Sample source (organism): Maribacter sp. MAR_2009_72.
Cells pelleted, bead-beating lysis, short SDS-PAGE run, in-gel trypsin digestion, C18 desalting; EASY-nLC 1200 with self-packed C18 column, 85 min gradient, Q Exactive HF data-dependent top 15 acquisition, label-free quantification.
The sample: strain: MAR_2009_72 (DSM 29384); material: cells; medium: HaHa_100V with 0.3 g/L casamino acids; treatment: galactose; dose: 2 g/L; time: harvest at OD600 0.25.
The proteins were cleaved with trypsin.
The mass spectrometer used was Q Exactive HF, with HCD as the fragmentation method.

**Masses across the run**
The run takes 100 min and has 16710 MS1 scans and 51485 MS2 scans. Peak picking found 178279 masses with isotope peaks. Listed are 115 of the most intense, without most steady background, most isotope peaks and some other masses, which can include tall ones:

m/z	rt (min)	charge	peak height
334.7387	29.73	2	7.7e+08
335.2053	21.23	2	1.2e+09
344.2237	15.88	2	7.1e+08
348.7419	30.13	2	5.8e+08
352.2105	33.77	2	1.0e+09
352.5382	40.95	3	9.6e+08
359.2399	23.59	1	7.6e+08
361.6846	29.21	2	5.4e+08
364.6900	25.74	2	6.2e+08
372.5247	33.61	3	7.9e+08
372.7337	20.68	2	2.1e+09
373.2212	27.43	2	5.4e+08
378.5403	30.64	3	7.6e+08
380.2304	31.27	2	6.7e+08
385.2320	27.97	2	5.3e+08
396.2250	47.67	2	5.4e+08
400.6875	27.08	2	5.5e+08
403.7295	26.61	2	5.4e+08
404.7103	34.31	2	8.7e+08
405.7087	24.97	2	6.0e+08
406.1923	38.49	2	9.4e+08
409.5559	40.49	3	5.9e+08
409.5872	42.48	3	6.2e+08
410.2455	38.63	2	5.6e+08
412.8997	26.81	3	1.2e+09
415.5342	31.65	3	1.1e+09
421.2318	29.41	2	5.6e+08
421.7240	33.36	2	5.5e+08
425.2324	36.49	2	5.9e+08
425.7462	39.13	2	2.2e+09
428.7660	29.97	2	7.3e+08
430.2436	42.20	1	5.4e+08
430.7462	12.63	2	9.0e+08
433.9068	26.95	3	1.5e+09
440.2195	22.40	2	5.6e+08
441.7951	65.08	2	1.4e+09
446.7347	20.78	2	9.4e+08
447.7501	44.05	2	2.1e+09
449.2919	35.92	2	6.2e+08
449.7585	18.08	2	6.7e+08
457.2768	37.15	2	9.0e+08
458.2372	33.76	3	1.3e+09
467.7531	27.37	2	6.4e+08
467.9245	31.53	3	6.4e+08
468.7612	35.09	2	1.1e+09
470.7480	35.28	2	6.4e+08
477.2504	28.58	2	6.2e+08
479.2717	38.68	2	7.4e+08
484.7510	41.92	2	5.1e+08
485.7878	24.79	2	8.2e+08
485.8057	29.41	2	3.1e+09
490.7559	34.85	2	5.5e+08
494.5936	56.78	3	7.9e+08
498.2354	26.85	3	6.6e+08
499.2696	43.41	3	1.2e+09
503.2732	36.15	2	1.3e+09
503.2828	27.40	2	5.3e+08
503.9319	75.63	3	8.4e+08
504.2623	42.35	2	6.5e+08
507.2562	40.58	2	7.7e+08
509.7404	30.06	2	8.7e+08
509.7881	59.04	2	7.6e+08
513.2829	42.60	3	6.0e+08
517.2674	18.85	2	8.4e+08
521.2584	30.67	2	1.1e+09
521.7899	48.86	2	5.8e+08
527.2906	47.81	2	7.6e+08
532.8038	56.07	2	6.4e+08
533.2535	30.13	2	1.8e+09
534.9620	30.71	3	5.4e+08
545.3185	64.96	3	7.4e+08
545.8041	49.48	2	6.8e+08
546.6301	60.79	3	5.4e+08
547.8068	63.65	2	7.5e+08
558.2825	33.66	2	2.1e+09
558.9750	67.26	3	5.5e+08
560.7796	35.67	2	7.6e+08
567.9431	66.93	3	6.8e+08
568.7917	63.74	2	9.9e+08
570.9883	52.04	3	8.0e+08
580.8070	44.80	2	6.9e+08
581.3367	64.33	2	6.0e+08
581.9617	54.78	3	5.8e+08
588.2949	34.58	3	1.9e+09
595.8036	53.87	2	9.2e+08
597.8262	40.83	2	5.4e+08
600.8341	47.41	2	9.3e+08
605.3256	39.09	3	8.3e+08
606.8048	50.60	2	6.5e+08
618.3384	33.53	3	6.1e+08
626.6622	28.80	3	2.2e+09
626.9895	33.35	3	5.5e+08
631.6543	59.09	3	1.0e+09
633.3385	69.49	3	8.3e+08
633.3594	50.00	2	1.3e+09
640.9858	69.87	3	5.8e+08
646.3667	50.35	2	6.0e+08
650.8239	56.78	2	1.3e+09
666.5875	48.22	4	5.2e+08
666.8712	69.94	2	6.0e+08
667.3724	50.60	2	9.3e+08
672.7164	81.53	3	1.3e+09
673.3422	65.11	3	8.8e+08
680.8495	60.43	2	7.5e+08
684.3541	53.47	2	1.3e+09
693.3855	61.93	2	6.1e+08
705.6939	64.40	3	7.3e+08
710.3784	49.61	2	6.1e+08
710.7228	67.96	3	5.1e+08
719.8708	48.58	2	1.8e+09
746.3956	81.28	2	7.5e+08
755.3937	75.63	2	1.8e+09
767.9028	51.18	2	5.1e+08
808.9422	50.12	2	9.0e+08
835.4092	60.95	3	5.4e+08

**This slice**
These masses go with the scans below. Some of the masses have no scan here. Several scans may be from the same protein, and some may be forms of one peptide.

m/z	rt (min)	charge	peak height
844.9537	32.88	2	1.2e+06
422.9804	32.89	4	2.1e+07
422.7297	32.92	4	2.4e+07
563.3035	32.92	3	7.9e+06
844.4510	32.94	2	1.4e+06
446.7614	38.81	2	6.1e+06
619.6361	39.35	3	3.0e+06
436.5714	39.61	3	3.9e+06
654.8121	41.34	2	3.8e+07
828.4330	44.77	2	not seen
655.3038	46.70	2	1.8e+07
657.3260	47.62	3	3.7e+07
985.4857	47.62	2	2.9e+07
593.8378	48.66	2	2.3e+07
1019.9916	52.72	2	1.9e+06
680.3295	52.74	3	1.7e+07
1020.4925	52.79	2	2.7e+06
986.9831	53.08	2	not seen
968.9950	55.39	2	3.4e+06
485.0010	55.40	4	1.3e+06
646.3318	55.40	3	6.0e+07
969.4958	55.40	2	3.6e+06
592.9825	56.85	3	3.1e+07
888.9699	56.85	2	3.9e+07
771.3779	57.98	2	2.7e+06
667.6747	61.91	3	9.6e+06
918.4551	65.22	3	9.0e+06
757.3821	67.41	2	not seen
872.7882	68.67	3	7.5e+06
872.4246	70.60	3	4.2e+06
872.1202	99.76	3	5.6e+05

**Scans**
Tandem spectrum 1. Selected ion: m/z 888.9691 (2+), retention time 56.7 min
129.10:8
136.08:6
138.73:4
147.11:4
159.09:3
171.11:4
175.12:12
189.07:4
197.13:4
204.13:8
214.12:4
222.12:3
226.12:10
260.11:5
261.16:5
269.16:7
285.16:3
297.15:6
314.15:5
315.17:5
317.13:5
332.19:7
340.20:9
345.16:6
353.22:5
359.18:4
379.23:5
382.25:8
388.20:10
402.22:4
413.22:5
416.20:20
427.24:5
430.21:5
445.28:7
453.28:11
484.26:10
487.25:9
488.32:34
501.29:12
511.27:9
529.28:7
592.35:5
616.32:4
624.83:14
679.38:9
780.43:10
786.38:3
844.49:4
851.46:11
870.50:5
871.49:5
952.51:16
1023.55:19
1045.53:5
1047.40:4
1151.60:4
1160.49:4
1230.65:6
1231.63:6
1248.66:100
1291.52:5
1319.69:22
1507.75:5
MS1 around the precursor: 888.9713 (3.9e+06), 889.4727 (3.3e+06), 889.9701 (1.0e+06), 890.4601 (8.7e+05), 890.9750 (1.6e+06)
Explained peaks:
147.11 y1 +K
204.13 y2 +G
332.19 y3 +Q
445.28 y4 +L
592.35 y5 +F
679.38 y6 +S
780.43 y7 +T
851.46 y8 +A
952.51 y9 +T
1023.55 y10 +A
1151.60 y11 +Q
1248.66 y12 +P
624.83 y12^2
1319.69 y13 +A
1507.75 y15 +GM
171.11 b2 +IG
529.28 b6
129.10 y1-H2O
315.17 y3-NH3
1230.65 y12-H2O
1231.63 y12-NH3
616.32 y12-NH3^2
511.27 b6-H2O
501.29 a6
189.07 GM internal
214.12 GVG internal
226.12 PQ internal
260.11 GMA internal
297.15 APQ internal
345.16 GVGM internal
359.18 VGMA internal
Best match: IGVGMAPQATATSFLQGK
How sure: 0.99
Not ruled out: nothing close

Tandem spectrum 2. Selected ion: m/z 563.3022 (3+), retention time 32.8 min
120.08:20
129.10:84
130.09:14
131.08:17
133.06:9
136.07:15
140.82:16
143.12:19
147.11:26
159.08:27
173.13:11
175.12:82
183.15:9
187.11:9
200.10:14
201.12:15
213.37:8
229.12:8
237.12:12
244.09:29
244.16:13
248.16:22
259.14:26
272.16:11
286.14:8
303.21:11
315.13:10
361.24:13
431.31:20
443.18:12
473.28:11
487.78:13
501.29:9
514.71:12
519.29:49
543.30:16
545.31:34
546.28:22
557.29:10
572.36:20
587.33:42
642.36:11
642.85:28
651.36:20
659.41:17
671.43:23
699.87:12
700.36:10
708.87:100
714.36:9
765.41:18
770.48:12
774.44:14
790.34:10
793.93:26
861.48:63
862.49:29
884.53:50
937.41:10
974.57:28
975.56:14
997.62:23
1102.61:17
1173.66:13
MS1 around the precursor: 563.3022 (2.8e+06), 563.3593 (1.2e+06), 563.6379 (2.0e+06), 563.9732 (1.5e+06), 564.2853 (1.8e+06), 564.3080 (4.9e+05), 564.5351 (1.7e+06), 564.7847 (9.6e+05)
Explained peaks:
175.12 y1 +R
303.21 y2 +K
431.31 y3 +K
659.41 y5 +LD
774.44 y6 +D
861.48 y7 +S
974.57 y8 +I
487.78 y8^2
1102.61 y9 +Q
1173.66 y10 +A
587.33 y10^2
651.36 y11^2 +Q
708.87 y12^2 +D
765.41 y13^2 +I
793.93 y14^2 +G
159.08 b2 +TG
272.16 b3 +I
543.30 y9-NH3^2
642.36 y11-H2O^2
642.85 y11-NH3^2
699.87 y12-H2O^2
700.36 y12-NH3^2
131.08 a2
244.16 a3
557.29 p-H2O^3
173.13 IS-CO internal
200.10 QA internal
201.12 IS internal
229.12 ID internal
244.09 DQ internal
286.14 GID internal
315.13 DQA internal
443.18 DQAQ internal
Best match: TGIDQAQISDLDKKR
How sure: 0.99
Not ruled out: nothing close

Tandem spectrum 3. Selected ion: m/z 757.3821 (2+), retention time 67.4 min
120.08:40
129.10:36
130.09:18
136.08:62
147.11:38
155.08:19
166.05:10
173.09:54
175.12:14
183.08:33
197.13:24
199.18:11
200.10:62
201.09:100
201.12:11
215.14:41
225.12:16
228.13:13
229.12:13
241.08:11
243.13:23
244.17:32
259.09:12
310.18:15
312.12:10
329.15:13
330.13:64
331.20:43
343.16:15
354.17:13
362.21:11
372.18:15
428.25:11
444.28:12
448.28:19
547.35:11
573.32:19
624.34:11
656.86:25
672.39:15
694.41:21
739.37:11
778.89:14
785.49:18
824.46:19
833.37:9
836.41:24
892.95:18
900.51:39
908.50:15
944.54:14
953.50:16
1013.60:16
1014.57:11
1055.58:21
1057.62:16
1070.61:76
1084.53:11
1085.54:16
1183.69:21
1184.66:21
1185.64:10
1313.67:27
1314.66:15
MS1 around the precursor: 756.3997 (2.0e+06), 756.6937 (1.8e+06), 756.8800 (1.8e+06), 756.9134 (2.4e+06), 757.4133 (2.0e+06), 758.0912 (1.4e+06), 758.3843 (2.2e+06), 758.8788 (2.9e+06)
Explained peaks:
147.11 y1 +K
448.28 y4 +STL
547.35 y5 +V
694.41 y6 +F
908.50 y8 +DV
1055.58 y9 +F
1313.67 y11 +EE
200.10 b2 +AQ
329.15 b3 +E
129.10 y1-H2O
130.09 y1-NH3
183.08 b2-NH3
312.12 b3-NH3
120.08 F immonium
Best match: AQEEFDVFVSTLK via the M+1 peak
How sure: 0.98
Not ruled out: nothing close

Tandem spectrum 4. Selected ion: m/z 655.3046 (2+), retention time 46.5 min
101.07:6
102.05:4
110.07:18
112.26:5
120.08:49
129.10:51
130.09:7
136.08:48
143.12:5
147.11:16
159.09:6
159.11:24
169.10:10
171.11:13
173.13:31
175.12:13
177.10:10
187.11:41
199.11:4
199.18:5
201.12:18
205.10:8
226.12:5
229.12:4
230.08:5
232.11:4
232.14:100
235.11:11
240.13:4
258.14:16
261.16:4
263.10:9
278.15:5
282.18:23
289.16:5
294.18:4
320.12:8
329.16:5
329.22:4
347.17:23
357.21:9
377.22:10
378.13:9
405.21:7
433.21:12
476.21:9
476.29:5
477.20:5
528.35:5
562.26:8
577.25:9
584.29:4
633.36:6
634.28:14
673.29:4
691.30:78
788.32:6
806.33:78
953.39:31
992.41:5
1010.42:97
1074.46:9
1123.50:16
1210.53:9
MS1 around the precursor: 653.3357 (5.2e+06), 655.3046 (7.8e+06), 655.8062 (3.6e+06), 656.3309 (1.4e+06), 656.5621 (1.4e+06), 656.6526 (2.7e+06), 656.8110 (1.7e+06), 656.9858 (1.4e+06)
Explained peaks:
175.12 y1 +R
232.14 y2 +G
347.17 y3 +N[Deamidated]
476.21 y4 +E
577.25 y5 +T
634.28 y6 +G
691.30 y7 +G
806.33 y8 +D
953.39 y9 +F
477.20 y9^2
1010.42 y10 +G
1123.50 y11 +L
562.26 y11^2
1210.53 y12 +S
187.11 b2 +VS
357.21 b4 +LG
329.16 y3-H2O
673.29 y7-H2O
788.32 y8-H2O
992.41 y10-H2O
169.10 b2-H2O
282.18 b3-H2O
159.11 a2
329.22 a4
143.12 LG-CO internal
171.11 LG internal
173.13 SL-CO internal
177.10 GF-CO internal
201.12 SL internal
205.10 GF internal
230.08 DGG internal
235.11 FD-CO internal
240.13 SLG-H2O internal
258.14 SLG internal
263.10 FD internal
320.12 GFD internal
405.21 SLGF internal
433.21 LGFD internal
102.05 E immonium
120.08 F immonium
Best match: VSLGFDGGTEN[Deamidated]GR
How sure: 0.99
Not ruled out: nothing close

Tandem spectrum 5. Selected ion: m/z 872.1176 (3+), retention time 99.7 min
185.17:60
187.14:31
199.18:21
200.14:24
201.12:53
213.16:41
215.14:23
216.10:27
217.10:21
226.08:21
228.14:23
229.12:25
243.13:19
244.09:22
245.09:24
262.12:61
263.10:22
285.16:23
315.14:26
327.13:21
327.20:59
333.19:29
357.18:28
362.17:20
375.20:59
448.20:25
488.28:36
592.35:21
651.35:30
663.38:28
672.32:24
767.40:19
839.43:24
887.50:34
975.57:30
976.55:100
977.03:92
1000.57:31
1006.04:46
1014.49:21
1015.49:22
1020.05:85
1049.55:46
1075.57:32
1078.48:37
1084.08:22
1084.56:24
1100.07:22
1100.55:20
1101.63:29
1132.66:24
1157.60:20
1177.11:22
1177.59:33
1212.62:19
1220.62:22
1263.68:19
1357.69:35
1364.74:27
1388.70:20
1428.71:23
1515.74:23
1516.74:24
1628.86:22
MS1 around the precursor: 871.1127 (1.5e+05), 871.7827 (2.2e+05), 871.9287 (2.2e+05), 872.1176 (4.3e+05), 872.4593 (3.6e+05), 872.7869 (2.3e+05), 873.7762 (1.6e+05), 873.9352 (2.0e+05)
Explained peaks:
375.20 y4
488.28 y5 +L
651.35 y6 +Y
1220.62 y11
1357.69 y12 +H
1428.71 y13 +A
1515.74 y14 +S
1628.86 y15 +L
976.55 y18^2 +PIL
1020.05 y19^2 +S
1084.08 y20^2 +Q
1177.11 y21^2 +W
262.12 b2 +FN
448.20 b3 +W
1177.59 b21^2
1075.57 y20-NH3^2
245.09 b2-NH3
357.18 QDI internal
1516.74 y14 13C
Best match: FNWQSPILLSAHNQDIVYLGGNK
How sure: 0.99
Not ruled out: nothing close

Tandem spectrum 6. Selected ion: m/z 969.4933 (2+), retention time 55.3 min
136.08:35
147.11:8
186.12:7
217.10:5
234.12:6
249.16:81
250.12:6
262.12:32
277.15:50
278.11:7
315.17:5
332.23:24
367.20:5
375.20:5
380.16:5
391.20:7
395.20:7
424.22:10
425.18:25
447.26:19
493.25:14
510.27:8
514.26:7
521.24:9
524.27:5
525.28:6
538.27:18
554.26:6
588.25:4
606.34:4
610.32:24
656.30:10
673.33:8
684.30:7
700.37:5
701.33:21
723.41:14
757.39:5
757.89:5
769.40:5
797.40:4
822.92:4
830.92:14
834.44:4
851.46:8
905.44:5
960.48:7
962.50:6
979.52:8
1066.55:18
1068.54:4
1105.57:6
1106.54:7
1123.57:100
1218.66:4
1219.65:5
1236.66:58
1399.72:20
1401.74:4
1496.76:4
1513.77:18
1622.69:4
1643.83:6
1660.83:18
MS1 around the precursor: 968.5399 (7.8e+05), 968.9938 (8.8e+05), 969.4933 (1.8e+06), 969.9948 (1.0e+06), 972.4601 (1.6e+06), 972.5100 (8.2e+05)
Explained peaks:
147.11 y1 +K
332.23 y3 +GK
447.26 y4 +D
610.32 y5 +Y
723.41 y6 +L
851.46 y7 +Q
979.52 y8 +Q
1066.55 y9 +S
1123.57 y10 +G
1236.66 y11 +L
1399.72 y12 +Y
1513.77 y13 +N
757.39 y13^2
1660.83 y14 +F
830.92 y14^2
277.15 b2 +YI
424.22 b3 +F
538.27 b4 +N
701.33 b5 +Y
834.44 y7-NH3
962.50 y8-NH3
1105.57 y10-H2O
1106.54 y10-NH3
1218.66 y11-H2O
521.24 b4-NH3
684.30 b5-NH3
249.16 a2
510.27 a4
673.33 a5
960.48 p-NH3^2
186.12 GK internal
234.12 FN-CO internal
250.12 NY-CO internal
262.12 FN internal
278.11 NY internal
375.20 IFN internal
391.20 NYL internal
425.18 FNY internal
136.08 Y immonium
757.89 y13^2 13C
Best match: YIFNYLGSQQLYDGKK via the M+1 peak
How sure: 0.99
Not ruled out: nothing close

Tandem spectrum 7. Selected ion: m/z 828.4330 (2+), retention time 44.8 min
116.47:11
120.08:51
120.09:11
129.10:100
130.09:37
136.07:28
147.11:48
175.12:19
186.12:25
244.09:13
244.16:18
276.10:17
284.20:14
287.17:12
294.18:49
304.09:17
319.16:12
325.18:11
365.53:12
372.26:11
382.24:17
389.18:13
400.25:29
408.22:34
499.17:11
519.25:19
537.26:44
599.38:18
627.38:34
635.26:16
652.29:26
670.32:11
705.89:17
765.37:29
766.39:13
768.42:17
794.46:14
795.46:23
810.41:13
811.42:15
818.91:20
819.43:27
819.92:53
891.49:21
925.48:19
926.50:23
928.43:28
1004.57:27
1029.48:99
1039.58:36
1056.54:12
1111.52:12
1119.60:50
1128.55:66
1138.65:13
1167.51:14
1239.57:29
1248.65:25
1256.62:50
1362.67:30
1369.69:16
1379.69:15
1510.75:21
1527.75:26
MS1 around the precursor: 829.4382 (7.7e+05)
Explained peaks:
147.11 y1 +K
294.18 y2 +F
408.22 y3 +N
537.26 y4 +E
652.29 y5 +D
765.37 y6 +L
928.43 y7 +Y
1029.48 y8 +T
1128.55 y9 +V
1256.62 y10 +Q
1369.69 y11 +I
1527.75 y13 +GT
186.12 b2 +KG
287.17 b3 +T
400.25 b4 +I
627.38 b6 +QV
891.49 b8 +TY
1004.57 b9 +L
1119.60 b10 +D
1248.65 b11 +E
1362.67 b12 +N
129.10 y1-H2O
130.09 y1-NH3
519.25 y4-H2O
635.26 y5-NH3
1111.52 y9-NH3
1239.57 y10-NH3
1510.75 y13-NH3
382.24 b4-H2O
372.26 a4
599.38 a6
819.43 p-H2O^2
819.92 p-NH3^2
244.09 EN internal
120.08 F immonium
136.07 Y immonium
Best match: KGTIQVTYLDENFK
How sure: 0.99
Not ruled out: nothing close

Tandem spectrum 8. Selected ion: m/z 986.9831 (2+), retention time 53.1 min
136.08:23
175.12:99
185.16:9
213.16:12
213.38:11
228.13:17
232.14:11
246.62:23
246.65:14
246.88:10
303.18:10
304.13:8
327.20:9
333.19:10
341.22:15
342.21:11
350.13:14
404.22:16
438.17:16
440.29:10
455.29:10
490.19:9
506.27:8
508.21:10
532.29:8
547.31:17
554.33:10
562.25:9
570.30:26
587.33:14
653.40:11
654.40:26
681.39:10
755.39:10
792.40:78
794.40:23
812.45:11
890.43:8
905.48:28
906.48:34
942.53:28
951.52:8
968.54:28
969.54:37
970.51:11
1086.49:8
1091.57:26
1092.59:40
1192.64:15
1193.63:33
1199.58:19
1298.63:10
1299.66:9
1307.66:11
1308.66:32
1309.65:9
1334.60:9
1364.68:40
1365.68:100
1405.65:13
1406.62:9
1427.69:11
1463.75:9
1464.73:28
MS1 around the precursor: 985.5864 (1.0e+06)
Explained peaks:
175.12 y1 +R
232.14 y2 +G
303.18 y3 +A
404.22 y4 +T
532.29 y5 +Q
792.40 y7 +PY
905.48 y8 +L
1091.57 y10 +SV
1192.64 y11 +T
1307.66 y12 +N[Deamidated]
1364.68 y13 +G
1463.75 y14 +V
508.21 b5
304.13 b3-H2O
490.19 b5-H2O
350.13 YGE internal
136.08 Y immonium
906.48 y8 13C
1308.66 y12 13C
1365.68 y13 13C
Best match: ASYGEVGN[Deamidated]TSVLPYQTAGR via the M+2 peak
How sure: 0.90
Not ruled out: nothing close

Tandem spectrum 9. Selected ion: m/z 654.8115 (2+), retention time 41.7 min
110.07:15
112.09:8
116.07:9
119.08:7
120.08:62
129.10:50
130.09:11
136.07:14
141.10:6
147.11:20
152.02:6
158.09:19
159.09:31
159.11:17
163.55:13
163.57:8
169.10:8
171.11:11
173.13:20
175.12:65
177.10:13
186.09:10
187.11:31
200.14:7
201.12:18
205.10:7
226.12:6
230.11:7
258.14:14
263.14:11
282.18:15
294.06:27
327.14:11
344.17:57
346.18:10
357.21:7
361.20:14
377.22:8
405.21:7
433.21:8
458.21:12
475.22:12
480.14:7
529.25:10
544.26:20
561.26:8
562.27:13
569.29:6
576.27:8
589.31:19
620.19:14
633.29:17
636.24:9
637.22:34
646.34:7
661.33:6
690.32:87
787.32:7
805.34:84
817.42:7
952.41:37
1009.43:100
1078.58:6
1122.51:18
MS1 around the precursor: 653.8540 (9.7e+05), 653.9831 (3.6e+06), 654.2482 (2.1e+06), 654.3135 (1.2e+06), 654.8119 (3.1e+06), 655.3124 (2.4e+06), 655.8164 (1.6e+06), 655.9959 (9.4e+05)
Relative to scan 4, this peptide measures about 0.99 Da lighter. The peaks in common include scan 4's b2, b4 and y1. Shifted by that mass: scan 4's y3 to 346.18, y4 to 475.22, y5 to 576.27, y6 to 633.29, y7 to 690.32.
Explained peaks:
175.12 y1 +R
346.18 y3 +NG
475.22 y4 +E
576.27 y5 +T
633.29 y6 +G
690.32 y7 +G
805.34 y8 +D
952.41 y9 +F
1009.43 y10 +G
1122.51 y11 +L
187.11 b2 +VS
357.21 b4 +LG
158.09 y1-NH3
169.10 b2-H2O
282.18 b3-H2O
159.11 a2
171.11 LG internal
173.13 SL-CO internal
177.10 GF-CO internal
201.12 SL internal
205.10 GF internal
258.14 SLG internal
405.21 SLGF internal
433.21 LGFD internal
112.09 R-NH3 immonium
120.08 F immonium
Best match: VSLGFDGGTENGR
How sure: 0.99
Not ruled out: nothing close

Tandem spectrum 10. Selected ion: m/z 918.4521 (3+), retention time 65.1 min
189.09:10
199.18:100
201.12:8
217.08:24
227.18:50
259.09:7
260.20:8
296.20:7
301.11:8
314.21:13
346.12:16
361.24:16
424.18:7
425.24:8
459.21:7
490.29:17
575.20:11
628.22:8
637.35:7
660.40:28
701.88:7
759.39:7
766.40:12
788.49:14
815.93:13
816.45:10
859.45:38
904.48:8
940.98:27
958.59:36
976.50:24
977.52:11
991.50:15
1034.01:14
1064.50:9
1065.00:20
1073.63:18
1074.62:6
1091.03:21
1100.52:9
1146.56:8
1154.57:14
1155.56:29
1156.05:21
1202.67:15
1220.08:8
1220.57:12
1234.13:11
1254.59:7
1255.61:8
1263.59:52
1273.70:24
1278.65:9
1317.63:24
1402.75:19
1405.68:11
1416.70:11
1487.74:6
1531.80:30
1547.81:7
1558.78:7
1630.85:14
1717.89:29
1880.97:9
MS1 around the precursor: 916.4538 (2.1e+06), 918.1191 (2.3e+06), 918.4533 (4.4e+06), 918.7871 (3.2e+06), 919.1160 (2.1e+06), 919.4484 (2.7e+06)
Explained peaks:
260.20 y2 +IK
361.24 y3 +T
490.29 y4 +E
660.40 y6 +GI
788.49 y7 +K
958.59 y9 +GL
1073.63 y10 +D
1202.67 y11 +E
1273.70 y12 +A
637.35 y12^2
1402.75 y13 +E
701.88 y13^2
1531.80 y14 +E
766.40 y14^2
1630.85 y15 +V
815.93 y15^2
1717.89 y16 +S
859.45 y16^2
1880.97 y17 +Y
940.98 y17^2
976.50 y18^2 +A
1034.01 y19^2 +D
1091.03 y20^2 +N
1155.56 y21^2 +E
1220.08 y22^2 +E
1263.59 y23^2 +S
227.18 b2 +IL
314.21 b3 +S
1146.56 y21-H2O^2
1254.59 y23-H2O^2
296.20 b3-H2O
425.24 b4-H2O
199.18 a2
189.09 SE-CO internal
201.12 LS internal
217.08 SE internal
259.09 EE internal
301.11 NDA internal
346.12 SEE internal
Best match: ILSEENDAYSVEEAEDGLKGIETIK via the M+1 peak
How sure: 0.99
Not ruled out: nothing close

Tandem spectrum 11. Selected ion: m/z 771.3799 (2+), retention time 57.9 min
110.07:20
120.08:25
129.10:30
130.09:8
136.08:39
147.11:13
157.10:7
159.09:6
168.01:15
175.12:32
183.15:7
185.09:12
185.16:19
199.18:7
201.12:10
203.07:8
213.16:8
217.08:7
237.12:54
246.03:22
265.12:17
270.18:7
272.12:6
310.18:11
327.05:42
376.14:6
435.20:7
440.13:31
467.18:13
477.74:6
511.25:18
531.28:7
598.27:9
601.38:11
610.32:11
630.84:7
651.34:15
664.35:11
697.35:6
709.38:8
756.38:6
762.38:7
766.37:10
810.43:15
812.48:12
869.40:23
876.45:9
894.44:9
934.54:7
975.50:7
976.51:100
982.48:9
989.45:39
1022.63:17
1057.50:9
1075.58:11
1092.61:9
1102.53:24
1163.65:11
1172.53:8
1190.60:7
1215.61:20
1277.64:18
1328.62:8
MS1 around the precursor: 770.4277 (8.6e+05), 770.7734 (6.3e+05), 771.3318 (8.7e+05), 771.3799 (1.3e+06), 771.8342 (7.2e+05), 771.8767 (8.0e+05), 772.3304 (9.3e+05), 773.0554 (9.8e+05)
Explained peaks:
175.12 y1 +R
651.34 y5
766.37 y6 +D
976.51 y8 +PL
1075.58 y9 +V
1190.60 y10 +D
1277.64 y11 +S
265.12 b2 +TY
467.18 b4 +SD
237.12 a2
136.08 Y immonium
Best match: TYSDVPLDVYVDR
How sure: 0.99
Not ruled out: nothing close

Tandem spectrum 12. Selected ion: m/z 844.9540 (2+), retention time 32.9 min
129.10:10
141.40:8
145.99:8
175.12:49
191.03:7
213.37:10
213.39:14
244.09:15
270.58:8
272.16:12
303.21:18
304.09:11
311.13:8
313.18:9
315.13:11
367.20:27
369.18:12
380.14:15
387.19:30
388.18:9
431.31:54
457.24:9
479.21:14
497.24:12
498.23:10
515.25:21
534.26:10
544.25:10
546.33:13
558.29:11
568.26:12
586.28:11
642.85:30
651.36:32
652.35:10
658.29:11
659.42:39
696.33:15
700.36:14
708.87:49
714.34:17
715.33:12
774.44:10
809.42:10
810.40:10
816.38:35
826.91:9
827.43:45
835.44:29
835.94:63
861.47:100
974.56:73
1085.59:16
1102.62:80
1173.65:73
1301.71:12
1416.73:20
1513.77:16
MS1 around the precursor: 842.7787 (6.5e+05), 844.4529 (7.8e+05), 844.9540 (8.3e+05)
Explained peaks:
175.12 y1 +R
303.21 y2 +K
431.31 y3 +K
546.33 y4 +D
659.42 y5 +L
774.44 y6 +D
861.47 y7 +S
974.56 y8 +I
1102.62 y9 +Q
1173.65 y10 +A
1301.71 y11 +Q
651.36 y11^2
1416.73 y12 +D
708.87 y12^2
272.16 b3 +TGI
387.19 b4 +D
515.25 b5 +Q
586.28 b6 +A
714.34 b7 +Q
827.43 b8 +I
1513.77 b14
1085.59 y9-NH3
642.85 y11-NH3^2
700.36 y12-NH3^2
369.18 b4-H2O
497.24 b5-H2O
498.23 b5-NH3
568.26 b6-H2O
696.33 b7-H2O
809.42 b8-H2O
810.40 b8-NH3
835.44 p-H2O^2
835.94 p-NH3^2
244.09 DQ internal
313.18 AQI internal
315.13 DQA internal
Best match: TGIDQAQISDLDKKR via the M+1 peak
How sure: 0.99
Not ruled out: nothing close

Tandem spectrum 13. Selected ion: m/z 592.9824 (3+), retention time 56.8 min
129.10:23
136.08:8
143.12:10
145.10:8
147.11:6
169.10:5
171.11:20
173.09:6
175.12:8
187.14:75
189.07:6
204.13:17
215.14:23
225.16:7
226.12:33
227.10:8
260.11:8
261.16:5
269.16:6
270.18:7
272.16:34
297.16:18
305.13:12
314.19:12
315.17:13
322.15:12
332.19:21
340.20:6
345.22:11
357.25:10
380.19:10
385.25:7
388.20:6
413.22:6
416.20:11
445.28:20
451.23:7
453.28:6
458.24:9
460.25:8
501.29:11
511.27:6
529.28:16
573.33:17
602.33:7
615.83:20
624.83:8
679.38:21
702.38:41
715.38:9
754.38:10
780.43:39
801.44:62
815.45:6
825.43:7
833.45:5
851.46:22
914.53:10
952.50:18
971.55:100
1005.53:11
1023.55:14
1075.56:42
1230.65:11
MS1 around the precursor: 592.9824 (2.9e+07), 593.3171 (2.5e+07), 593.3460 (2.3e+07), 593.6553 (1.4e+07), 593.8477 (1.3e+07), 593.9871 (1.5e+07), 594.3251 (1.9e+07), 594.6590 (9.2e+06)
The same neutral mass as scan 1, at another charge and at about the same time. Recurring here: that scan's y3, y4, y6, y7, y8, y9, y10 and y12^2.
Explained peaks:
147.11 y1 +K
204.13 y2 +G
332.19 y3 +Q
445.28 y4 +L
679.38 y6 +SF
780.43 y7 +T
851.46 y8 +A
952.50 y9 +T
1023.55 y10 +A
624.83 y12^2 +PQ
171.11 b2 +IG
270.18 b3 +V
458.24 b5 +GM
529.28 b6 +A
754.38 b8 +PQ
825.43 b9 +A
129.10 y1-H2O
315.17 y3-NH3
833.45 y8-H2O
1005.53 y10-H2O
1230.65 y12-H2O
615.83 y12-H2O^2
511.27 b6-H2O
143.12 a2
501.29 a6
260.11 GMA internal
297.16 APQ internal
Best match: IGVGMAPQATATSFLQGK
How sure: 0.99
Not ruled out: nothing close

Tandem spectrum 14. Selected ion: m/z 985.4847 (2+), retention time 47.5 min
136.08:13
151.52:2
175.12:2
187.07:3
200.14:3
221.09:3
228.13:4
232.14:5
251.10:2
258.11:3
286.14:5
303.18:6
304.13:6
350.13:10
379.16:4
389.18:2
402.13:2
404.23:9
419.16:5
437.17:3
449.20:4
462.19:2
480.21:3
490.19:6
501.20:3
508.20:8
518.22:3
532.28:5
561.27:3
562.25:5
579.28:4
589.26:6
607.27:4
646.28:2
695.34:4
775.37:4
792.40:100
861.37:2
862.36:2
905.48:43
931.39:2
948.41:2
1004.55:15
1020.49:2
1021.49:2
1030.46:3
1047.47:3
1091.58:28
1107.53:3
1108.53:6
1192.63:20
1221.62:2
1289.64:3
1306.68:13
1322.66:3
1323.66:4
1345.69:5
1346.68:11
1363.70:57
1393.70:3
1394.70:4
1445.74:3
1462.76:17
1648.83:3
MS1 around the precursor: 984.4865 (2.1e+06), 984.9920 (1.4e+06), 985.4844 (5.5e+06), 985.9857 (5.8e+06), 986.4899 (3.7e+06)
Explained peaks:
175.12 y1 +R
232.14 y2 +G
303.18 y3 +A
404.23 y4 +T
532.28 y5 +Q
695.34 y6 +Y
792.40 y7 +P
905.48 y8 +L
1004.55 y9 +V
1091.58 y10 +S
1192.63 y11 +T
1306.68 y12 +N
1363.70 y13 +G
1462.76 y14 +V
1648.83 y16 +GE
379.16 b4
508.20 b5 +E
607.27 b6 +V
775.37 y7-NH3
1289.64 y12-NH3
1345.69 y13-H2O
1346.68 y13-NH3
1445.74 y14-NH3
304.13 b3-H2O
490.19 b5-H2O
589.26 b6-H2O
646.28 b7-H2O
861.37 b9-H2O
862.36 b9-NH3
948.41 b10-H2O
1047.47 b11-H2O
480.21 a5
579.28 a6
187.07 GE internal
221.09 YG internal
251.10 SY internal
286.14 GEV internal
350.13 YGE internal
389.18 PYQ internal
437.17 SYGE internal
449.20 YGEV internal
561.27 PYQTA internal
136.08 Y immonium
Best match: ASYGEVGNTSVLPYQTAGR
How sure: 0.99
Not ruled out: nothing close

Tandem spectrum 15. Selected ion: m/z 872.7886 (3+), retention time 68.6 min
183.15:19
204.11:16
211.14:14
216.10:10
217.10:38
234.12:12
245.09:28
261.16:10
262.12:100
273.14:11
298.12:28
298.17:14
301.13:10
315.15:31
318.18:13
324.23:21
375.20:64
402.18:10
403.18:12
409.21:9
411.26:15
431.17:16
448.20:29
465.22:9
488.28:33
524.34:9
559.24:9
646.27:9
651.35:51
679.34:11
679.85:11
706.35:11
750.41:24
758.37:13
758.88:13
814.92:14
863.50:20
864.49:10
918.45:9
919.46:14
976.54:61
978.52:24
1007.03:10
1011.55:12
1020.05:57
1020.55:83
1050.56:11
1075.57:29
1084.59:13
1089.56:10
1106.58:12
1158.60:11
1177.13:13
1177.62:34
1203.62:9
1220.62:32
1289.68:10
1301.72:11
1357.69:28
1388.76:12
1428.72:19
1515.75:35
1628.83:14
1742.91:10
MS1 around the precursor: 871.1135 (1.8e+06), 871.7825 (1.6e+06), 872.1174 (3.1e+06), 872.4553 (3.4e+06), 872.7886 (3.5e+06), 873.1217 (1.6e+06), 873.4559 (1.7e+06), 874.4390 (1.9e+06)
Explained peaks:
261.16 y2 +NK
318.18 y3 +G
375.20 y4 +G
488.28 y5 +L
651.35 y6 +Y
750.41 y7 +V
863.50 y8 +I
978.52 y9 +D
1106.58 y10 +Q
1220.62 y11 +N
1357.69 y12 +H
679.34 y12^2
1428.72 y13 +A
1515.75 y14 +S
758.37 y14^2
1628.83 y15 +L
814.92 y15^2
976.54 y18^2 +PIL
1020.05 y19^2 +S
1177.13 y21^2 +WQ
262.12 b2 +FN
448.20 b3 +W
1089.56 y10-NH3
706.35 y13-NH3^2
1011.55 y19-NH3^2
1075.57 y20-NH3^2
245.09 b2-NH3
431.17 b3-NH3
559.24 b4-NH3
646.27 b5-NH3
234.12 a2
183.15 PI-CO internal
211.14 PI internal
216.10 QS internal
273.14 NW-CO internal
298.17 SPI internal
301.13 NW internal
315.15 WQ internal
324.23 PIL internal
402.18 WQS internal
411.26 SPIL internal
524.34 PILLS internal
1020.55 y19^2 13C
1177.62 y21^2 13C
Best match: FNWQSPILLSAHNQDIVYLGGNK via the M+2 peak
How sure: 0.95
Not ruled out: nothing close

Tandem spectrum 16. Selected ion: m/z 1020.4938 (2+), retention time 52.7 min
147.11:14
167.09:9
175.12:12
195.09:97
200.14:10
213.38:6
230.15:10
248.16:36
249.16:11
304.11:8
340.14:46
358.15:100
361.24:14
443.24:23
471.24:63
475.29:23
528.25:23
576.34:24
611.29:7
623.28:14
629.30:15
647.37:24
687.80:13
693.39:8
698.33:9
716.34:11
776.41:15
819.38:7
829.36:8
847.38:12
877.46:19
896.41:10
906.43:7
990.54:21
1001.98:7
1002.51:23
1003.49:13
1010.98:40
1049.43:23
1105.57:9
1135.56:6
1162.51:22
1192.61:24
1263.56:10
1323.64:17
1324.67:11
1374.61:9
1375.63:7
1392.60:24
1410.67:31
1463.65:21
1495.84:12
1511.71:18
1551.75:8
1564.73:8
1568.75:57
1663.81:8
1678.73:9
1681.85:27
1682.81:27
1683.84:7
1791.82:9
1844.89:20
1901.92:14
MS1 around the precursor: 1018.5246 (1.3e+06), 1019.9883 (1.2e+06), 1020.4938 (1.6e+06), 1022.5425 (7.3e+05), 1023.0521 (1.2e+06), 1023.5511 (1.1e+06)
Explained peaks:
147.11 y1 +K
248.16 y2 +T
361.24 y3 +L
475.29 y4 +N
576.34 y5 +T
647.37 y6 +A
776.41 y7 +E
877.46 y8 +T
990.54 y9 +L
1105.57 y10 +D
1192.61 y11 +S
1323.64 y12 +M
1410.67 y13 +S
1511.71 y14 +T
1568.75 y15 +G
1681.85 y16 +I
1844.89 y17 +Y
1901.92 y18 +G
195.09 b2 +HG
358.15 b3 +Y
471.24 b4 +I
528.25 b5 +G
629.30 b6 +T
716.34 b7 +S
847.38 b8 +M
1049.43 b10 +SD
1162.51 b11 +L
1263.56 b12 +T
1392.60 b13 +E
1463.65 b14 +A
1678.73 b16 +TN
1791.82 b17 +L
896.41 b17^2
230.15 y2-H2O
1663.81 y16-H2O
340.14 b3-H2O
611.29 b6-H2O
698.33 b7-H2O
829.36 b8-H2O
623.28 b12-H2O^2
1374.61 b13-H2O
687.80 b13-H2O^2
167.09 a2
443.24 a4
819.38 a8
1010.98 p-H2O^2
Best match: HGYIGTSMSDLTEATNLTK via the M+1 peak
How sure: 0.99
Not ruled out: nothing close

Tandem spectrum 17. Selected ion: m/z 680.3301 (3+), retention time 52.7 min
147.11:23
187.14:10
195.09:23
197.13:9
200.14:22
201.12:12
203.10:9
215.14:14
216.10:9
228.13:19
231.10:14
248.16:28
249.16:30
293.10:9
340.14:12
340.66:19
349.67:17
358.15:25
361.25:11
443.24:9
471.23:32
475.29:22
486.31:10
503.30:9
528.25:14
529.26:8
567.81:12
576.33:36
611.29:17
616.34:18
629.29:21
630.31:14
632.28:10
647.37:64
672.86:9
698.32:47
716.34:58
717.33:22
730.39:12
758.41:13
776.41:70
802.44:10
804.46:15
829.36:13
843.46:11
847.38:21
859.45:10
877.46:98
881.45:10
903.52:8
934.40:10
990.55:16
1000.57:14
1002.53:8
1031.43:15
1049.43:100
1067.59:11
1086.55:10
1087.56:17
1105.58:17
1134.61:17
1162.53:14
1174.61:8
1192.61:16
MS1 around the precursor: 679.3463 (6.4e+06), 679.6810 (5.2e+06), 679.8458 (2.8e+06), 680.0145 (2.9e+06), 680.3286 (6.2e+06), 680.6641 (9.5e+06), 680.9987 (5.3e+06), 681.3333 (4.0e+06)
Explained peaks:
147.11 y1 +K
248.16 y2 +T
361.25 y3 +L
475.29 y4 +N
576.33 y5 +T
647.37 y6 +A
776.41 y7 +E
877.46 y8 +T
990.55 y9 +L
1105.58 y10 +D
1192.61 y11 +S
195.09 b2 +HG
358.15 b3 +Y
471.23 b4 +I
716.34 b7 +GTS
847.38 b8 +M
934.40 b9 +S
1049.43 b10 +D
1162.53 b11 +L
632.28 b12^2 +T
758.41 y7-H2O
859.45 y8-H2O
1087.56 y10-H2O
1174.61 y11-H2O
340.14 b3-H2O
611.29 b6-H2O
698.32 b7-H2O
349.67 b7-H2O^2
829.36 b8-H2O
1031.43 b10-H2O
443.24 a4
187.14 LT-CO internal
197.13 LT-H2O internal
200.14 NL-CO internal
203.10 TE-CO internal
215.14 LT internal
216.10 TN internal
228.13 NL internal
231.10 TE internal
Best match: HGYIGTSMSDLTEATNLTK
How sure: 0.99
Not ruled out: nothing close

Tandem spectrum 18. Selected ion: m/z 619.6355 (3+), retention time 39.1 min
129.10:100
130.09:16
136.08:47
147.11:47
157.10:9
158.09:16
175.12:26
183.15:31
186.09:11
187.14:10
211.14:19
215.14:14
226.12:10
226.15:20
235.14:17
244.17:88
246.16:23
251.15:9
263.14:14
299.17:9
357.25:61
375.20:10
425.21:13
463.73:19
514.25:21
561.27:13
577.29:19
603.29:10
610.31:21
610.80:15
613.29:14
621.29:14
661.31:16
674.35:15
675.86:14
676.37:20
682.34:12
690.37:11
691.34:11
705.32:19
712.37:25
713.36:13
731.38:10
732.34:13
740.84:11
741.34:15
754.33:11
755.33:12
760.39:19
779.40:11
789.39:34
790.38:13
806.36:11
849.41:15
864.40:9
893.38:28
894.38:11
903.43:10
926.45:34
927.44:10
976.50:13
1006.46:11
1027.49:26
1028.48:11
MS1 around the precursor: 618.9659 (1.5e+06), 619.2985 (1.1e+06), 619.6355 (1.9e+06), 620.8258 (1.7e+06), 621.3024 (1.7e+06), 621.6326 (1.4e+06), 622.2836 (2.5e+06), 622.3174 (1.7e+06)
Explained peaks:
147.11 y1 +K
244.17 y2 +P
375.20 y3 +M
806.36 y7
893.38 y8 +S
1006.46 y9 +L
613.29 b5
712.37 b6 +V
849.41 b7 +H
425.21 b7^2
705.32 b12^2
740.84 b13^2 +A
129.10 y1-H2O
130.09 y1-NH3
226.15 y2-H2O
732.34 b13-NH3^2
136.08 Y immonium
741.34 b13^2 13C
Best match: KGTYYVHLSDMNAMPK via the M+2 peak
How sure: 0.99
Not ruled out: nothing close

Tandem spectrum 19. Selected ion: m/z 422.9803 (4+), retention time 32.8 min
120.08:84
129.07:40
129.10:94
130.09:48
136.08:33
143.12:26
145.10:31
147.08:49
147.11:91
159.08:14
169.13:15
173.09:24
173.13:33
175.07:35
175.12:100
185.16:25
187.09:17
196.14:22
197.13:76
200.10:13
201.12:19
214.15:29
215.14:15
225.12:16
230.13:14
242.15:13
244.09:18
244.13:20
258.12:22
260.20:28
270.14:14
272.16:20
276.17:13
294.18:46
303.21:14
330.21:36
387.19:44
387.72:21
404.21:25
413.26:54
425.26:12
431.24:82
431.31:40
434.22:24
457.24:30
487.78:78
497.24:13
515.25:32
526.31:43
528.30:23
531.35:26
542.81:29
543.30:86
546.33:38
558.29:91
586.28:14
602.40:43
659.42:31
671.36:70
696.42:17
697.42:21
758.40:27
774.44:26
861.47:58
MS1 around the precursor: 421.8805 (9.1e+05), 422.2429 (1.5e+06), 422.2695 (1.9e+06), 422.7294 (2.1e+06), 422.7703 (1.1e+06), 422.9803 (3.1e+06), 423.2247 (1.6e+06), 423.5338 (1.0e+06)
Explained peaks:
175.12 y1 +R
303.21 y2 +K
431.31 y3 +K
546.33 y4 +D
659.42 y5 +L
330.21 y5^2
774.44 y6 +D
387.72 y6^2
861.47 y7 +S
431.24 y7^2
487.78 y8^2 +I
159.08 b2 +TG
272.16 b3 +I
387.19 b4 +D
515.25 b5 +Q
586.28 b6 +A
542.81 y9-H2O^2
543.30 y9-NH3^2
497.24 b5-H2O
Best match: TGIDQAQISDLDKKR via the M+1 peak
How sure: 0.99
Not ruled out: nothing close

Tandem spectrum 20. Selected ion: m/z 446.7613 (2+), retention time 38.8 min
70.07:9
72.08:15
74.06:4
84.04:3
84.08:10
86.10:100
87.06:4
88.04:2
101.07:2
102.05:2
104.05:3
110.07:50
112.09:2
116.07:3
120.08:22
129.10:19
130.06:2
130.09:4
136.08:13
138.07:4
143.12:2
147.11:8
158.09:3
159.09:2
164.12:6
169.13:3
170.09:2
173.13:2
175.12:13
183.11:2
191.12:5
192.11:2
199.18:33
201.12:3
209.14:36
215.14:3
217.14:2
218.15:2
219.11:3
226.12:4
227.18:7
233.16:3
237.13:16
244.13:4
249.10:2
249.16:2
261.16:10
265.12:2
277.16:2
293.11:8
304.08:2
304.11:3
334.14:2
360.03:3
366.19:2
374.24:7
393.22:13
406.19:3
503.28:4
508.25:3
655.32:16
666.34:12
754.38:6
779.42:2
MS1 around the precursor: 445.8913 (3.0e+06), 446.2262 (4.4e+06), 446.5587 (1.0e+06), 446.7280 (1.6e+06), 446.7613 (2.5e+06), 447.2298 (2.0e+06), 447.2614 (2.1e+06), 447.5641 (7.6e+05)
Explained peaks:
147.11 y1 +K
261.16 y2 +N
374.24 y3 +I
503.28 y4 +E
666.34 y5 +Y
779.42 y6 +L
227.18 b2 +LL
129.10 y1-H2O
130.09 y1-NH3
244.13 y2-NH3
199.18 a2
406.19 LYE internal
84.04 E-H2O immonium
84.08 K-NH3 immonium
86.10 L/I immonium
87.06 N immonium
102.05 E immonium
136.08 Y immonium
Best match: LLYEINK
How sure: 0.99
Not ruled out: nothing close
Likely also present: HVFDAFR, charge 2, m/z 446.22; its peaks: y1 175.12, b2 237.13, y3 393.22, y4 508.25, y5 655.32, y6 754.38

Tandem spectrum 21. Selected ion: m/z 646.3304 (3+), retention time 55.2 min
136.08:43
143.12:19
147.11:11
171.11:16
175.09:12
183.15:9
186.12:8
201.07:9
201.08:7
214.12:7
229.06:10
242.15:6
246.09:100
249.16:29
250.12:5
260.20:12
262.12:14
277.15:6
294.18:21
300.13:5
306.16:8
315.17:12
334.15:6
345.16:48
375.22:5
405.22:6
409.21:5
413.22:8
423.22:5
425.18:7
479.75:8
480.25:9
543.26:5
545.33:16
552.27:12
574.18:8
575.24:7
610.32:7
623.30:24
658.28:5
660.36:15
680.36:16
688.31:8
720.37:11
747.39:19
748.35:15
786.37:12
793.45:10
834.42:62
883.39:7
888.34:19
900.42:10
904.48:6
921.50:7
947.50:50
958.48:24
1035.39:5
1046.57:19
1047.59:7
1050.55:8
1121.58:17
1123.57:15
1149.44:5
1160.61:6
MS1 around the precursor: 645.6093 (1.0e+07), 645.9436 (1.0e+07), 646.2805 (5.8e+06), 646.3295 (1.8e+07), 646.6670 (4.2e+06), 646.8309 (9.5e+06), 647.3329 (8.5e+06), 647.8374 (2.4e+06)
Explained peaks:
147.11 y1 +K
610.32 y5
1123.57 y10
277.15 b2 +YI
249.16 a2
405.22 QLY internal
425.18 FNY internal
136.08 Y immonium
Best match: YIFNYLGSQQLYDGKK
How sure: 0.90
Not ruled out: nothing close
Likely also present: KADPMDDDFNYAEEFK, charge 3, m/z 645.61; its peaks: y2 294.18, b3 315.17, y3 423.22, b5 543.26, y4 552.27, y5 623.30, b6 658.28, y6 786.37, b8 888.34, y7 900.42

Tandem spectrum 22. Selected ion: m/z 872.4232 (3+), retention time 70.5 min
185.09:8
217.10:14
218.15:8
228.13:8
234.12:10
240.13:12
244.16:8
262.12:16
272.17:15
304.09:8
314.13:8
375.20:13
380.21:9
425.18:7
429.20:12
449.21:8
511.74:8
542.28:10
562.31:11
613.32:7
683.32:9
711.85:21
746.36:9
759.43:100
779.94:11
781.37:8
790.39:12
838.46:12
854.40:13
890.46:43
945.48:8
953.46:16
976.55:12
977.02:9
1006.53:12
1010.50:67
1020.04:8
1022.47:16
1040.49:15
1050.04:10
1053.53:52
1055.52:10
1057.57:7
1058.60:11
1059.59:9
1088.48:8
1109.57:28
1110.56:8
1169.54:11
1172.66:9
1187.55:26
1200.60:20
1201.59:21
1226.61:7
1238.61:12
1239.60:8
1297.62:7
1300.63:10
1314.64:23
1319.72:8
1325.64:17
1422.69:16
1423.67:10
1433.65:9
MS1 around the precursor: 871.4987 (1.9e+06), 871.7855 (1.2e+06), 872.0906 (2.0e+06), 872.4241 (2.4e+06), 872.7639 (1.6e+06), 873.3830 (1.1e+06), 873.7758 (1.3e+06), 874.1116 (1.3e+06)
Explained peaks:
218.15 y2 +AK
759.43 y7
380.21 y7^2
890.46 y8 +M
1053.53 y9 +Y
1200.60 y10 +F
1314.64 y11 +N
790.39 b8
953.46 b9 +Y
1040.49 b10 +S
1187.55 b11 +F
1300.63 b12 +L
781.37 b14^2 +NF
1297.62 y11-NH3
1022.47 b10-H2O
511.74 b10-H2O^2
1169.54 b11-H2O
854.40 b15-NH3^2
228.13 LN internal
234.12 NF-CO internal
262.12 NF internal
375.20 FLN internal
425.18 NFY internal
429.20 PTTE internal
542.28 PTTEL internal
613.32 PTTELA internal
Best match: VPHGGVENYSFLNFYMPTTELAK via the M+1 peak
How sure: 0.90
Not ruled out: nothing close

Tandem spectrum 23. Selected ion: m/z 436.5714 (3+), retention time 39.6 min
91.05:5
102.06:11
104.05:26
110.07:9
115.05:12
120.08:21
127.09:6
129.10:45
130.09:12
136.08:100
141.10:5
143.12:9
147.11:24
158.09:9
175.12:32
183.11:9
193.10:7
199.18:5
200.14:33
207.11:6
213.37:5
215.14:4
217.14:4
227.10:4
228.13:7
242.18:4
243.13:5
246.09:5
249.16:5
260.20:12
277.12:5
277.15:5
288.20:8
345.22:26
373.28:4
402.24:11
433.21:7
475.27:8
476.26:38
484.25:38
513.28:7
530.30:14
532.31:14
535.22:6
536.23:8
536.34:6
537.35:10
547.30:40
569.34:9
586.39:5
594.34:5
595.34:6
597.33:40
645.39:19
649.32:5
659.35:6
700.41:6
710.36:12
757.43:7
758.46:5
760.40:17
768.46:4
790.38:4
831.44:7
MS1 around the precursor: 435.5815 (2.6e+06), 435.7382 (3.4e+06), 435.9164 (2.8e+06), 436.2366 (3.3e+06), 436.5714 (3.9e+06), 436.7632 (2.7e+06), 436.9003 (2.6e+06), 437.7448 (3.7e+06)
Explained peaks:
175.12 y1 +R
288.20 y2 +L
345.22 y3 +G
476.26 y4 +M
547.30 y5 +A
710.36 y6 +Y
484.25 b4
597.33 b5 +I
760.40 b6 +Y
831.44 b7 +A
158.09 y1-NH3
569.34 a5
215.14 EI-CO internal
227.10 PE internal
243.13 EI internal
249.16 IY-CO internal
277.15 IY internal
102.06 E immonium
104.05 M immonium
136.08 Y immonium
Best match: TRPEIYAMGLR via the M+1 peak
How sure: 0.99
Not ruled out: nothing close

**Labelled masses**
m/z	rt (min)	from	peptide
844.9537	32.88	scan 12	TGIDQAQISDLDKKR via the M+1 peak
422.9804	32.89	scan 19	TGIDQAQISDLDKKR via the M+1 peak
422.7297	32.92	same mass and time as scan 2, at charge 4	TGIDQAQISDLDKKR
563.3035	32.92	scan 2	TGIDQAQISDLDKKR
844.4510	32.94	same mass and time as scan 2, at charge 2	TGIDQAQISDLDKKR
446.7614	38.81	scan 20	LLYEINK
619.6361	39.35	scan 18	KGTYYVHLSDMNAMPK via the M+2 peak
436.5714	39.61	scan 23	TRPEIYAMGLR via the M+1 peak
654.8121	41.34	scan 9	VSLGFDGGTENGR
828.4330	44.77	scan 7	KGTIQVTYLDENFK
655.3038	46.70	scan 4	VSLGFDGGTEN[Deamidated]GR
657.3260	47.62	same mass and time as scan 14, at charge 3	ASYGEVGNTSVLPYQTAGR
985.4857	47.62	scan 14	ASYGEVGNTSVLPYQTAGR
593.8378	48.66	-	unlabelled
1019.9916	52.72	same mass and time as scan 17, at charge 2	HGYIGTSMSDLTEATNLTK
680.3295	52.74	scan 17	HGYIGTSMSDLTEATNLTK
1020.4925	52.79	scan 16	HGYIGTSMSDLTEATNLTK via the M+1 peak
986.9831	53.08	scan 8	ASYGEVGN[Deamidated]TSVLPYQTAGR via the M+2 peak
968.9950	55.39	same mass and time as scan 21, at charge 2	YIFNYLGSQQLYDGKK
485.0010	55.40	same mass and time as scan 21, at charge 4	YIFNYLGSQQLYDGKK
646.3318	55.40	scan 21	YIFNYLGSQQLYDGKK
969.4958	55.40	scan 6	YIFNYLGSQQLYDGKK via the M+1 peak
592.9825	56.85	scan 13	IGVGMAPQATATSFLQGK
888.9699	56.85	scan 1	IGVGMAPQATATSFLQGK
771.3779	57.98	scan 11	TYSDVPLDVYVDR
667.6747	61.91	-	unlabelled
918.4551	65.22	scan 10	ILSEENDAYSVEEAEDGLKGIETIK via the M+1 peak
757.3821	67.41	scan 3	AQEEFDVFVSTLK via the M+1 peak
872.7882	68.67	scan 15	FNWQSPILLSAHNQDIVYLGGNK via the M+2 peak
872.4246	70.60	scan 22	VPHGGVENYSFLNFYMPTTELAK via the M+1 peak
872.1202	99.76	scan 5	FNWQSPILLSAHNQDIVYLGGNK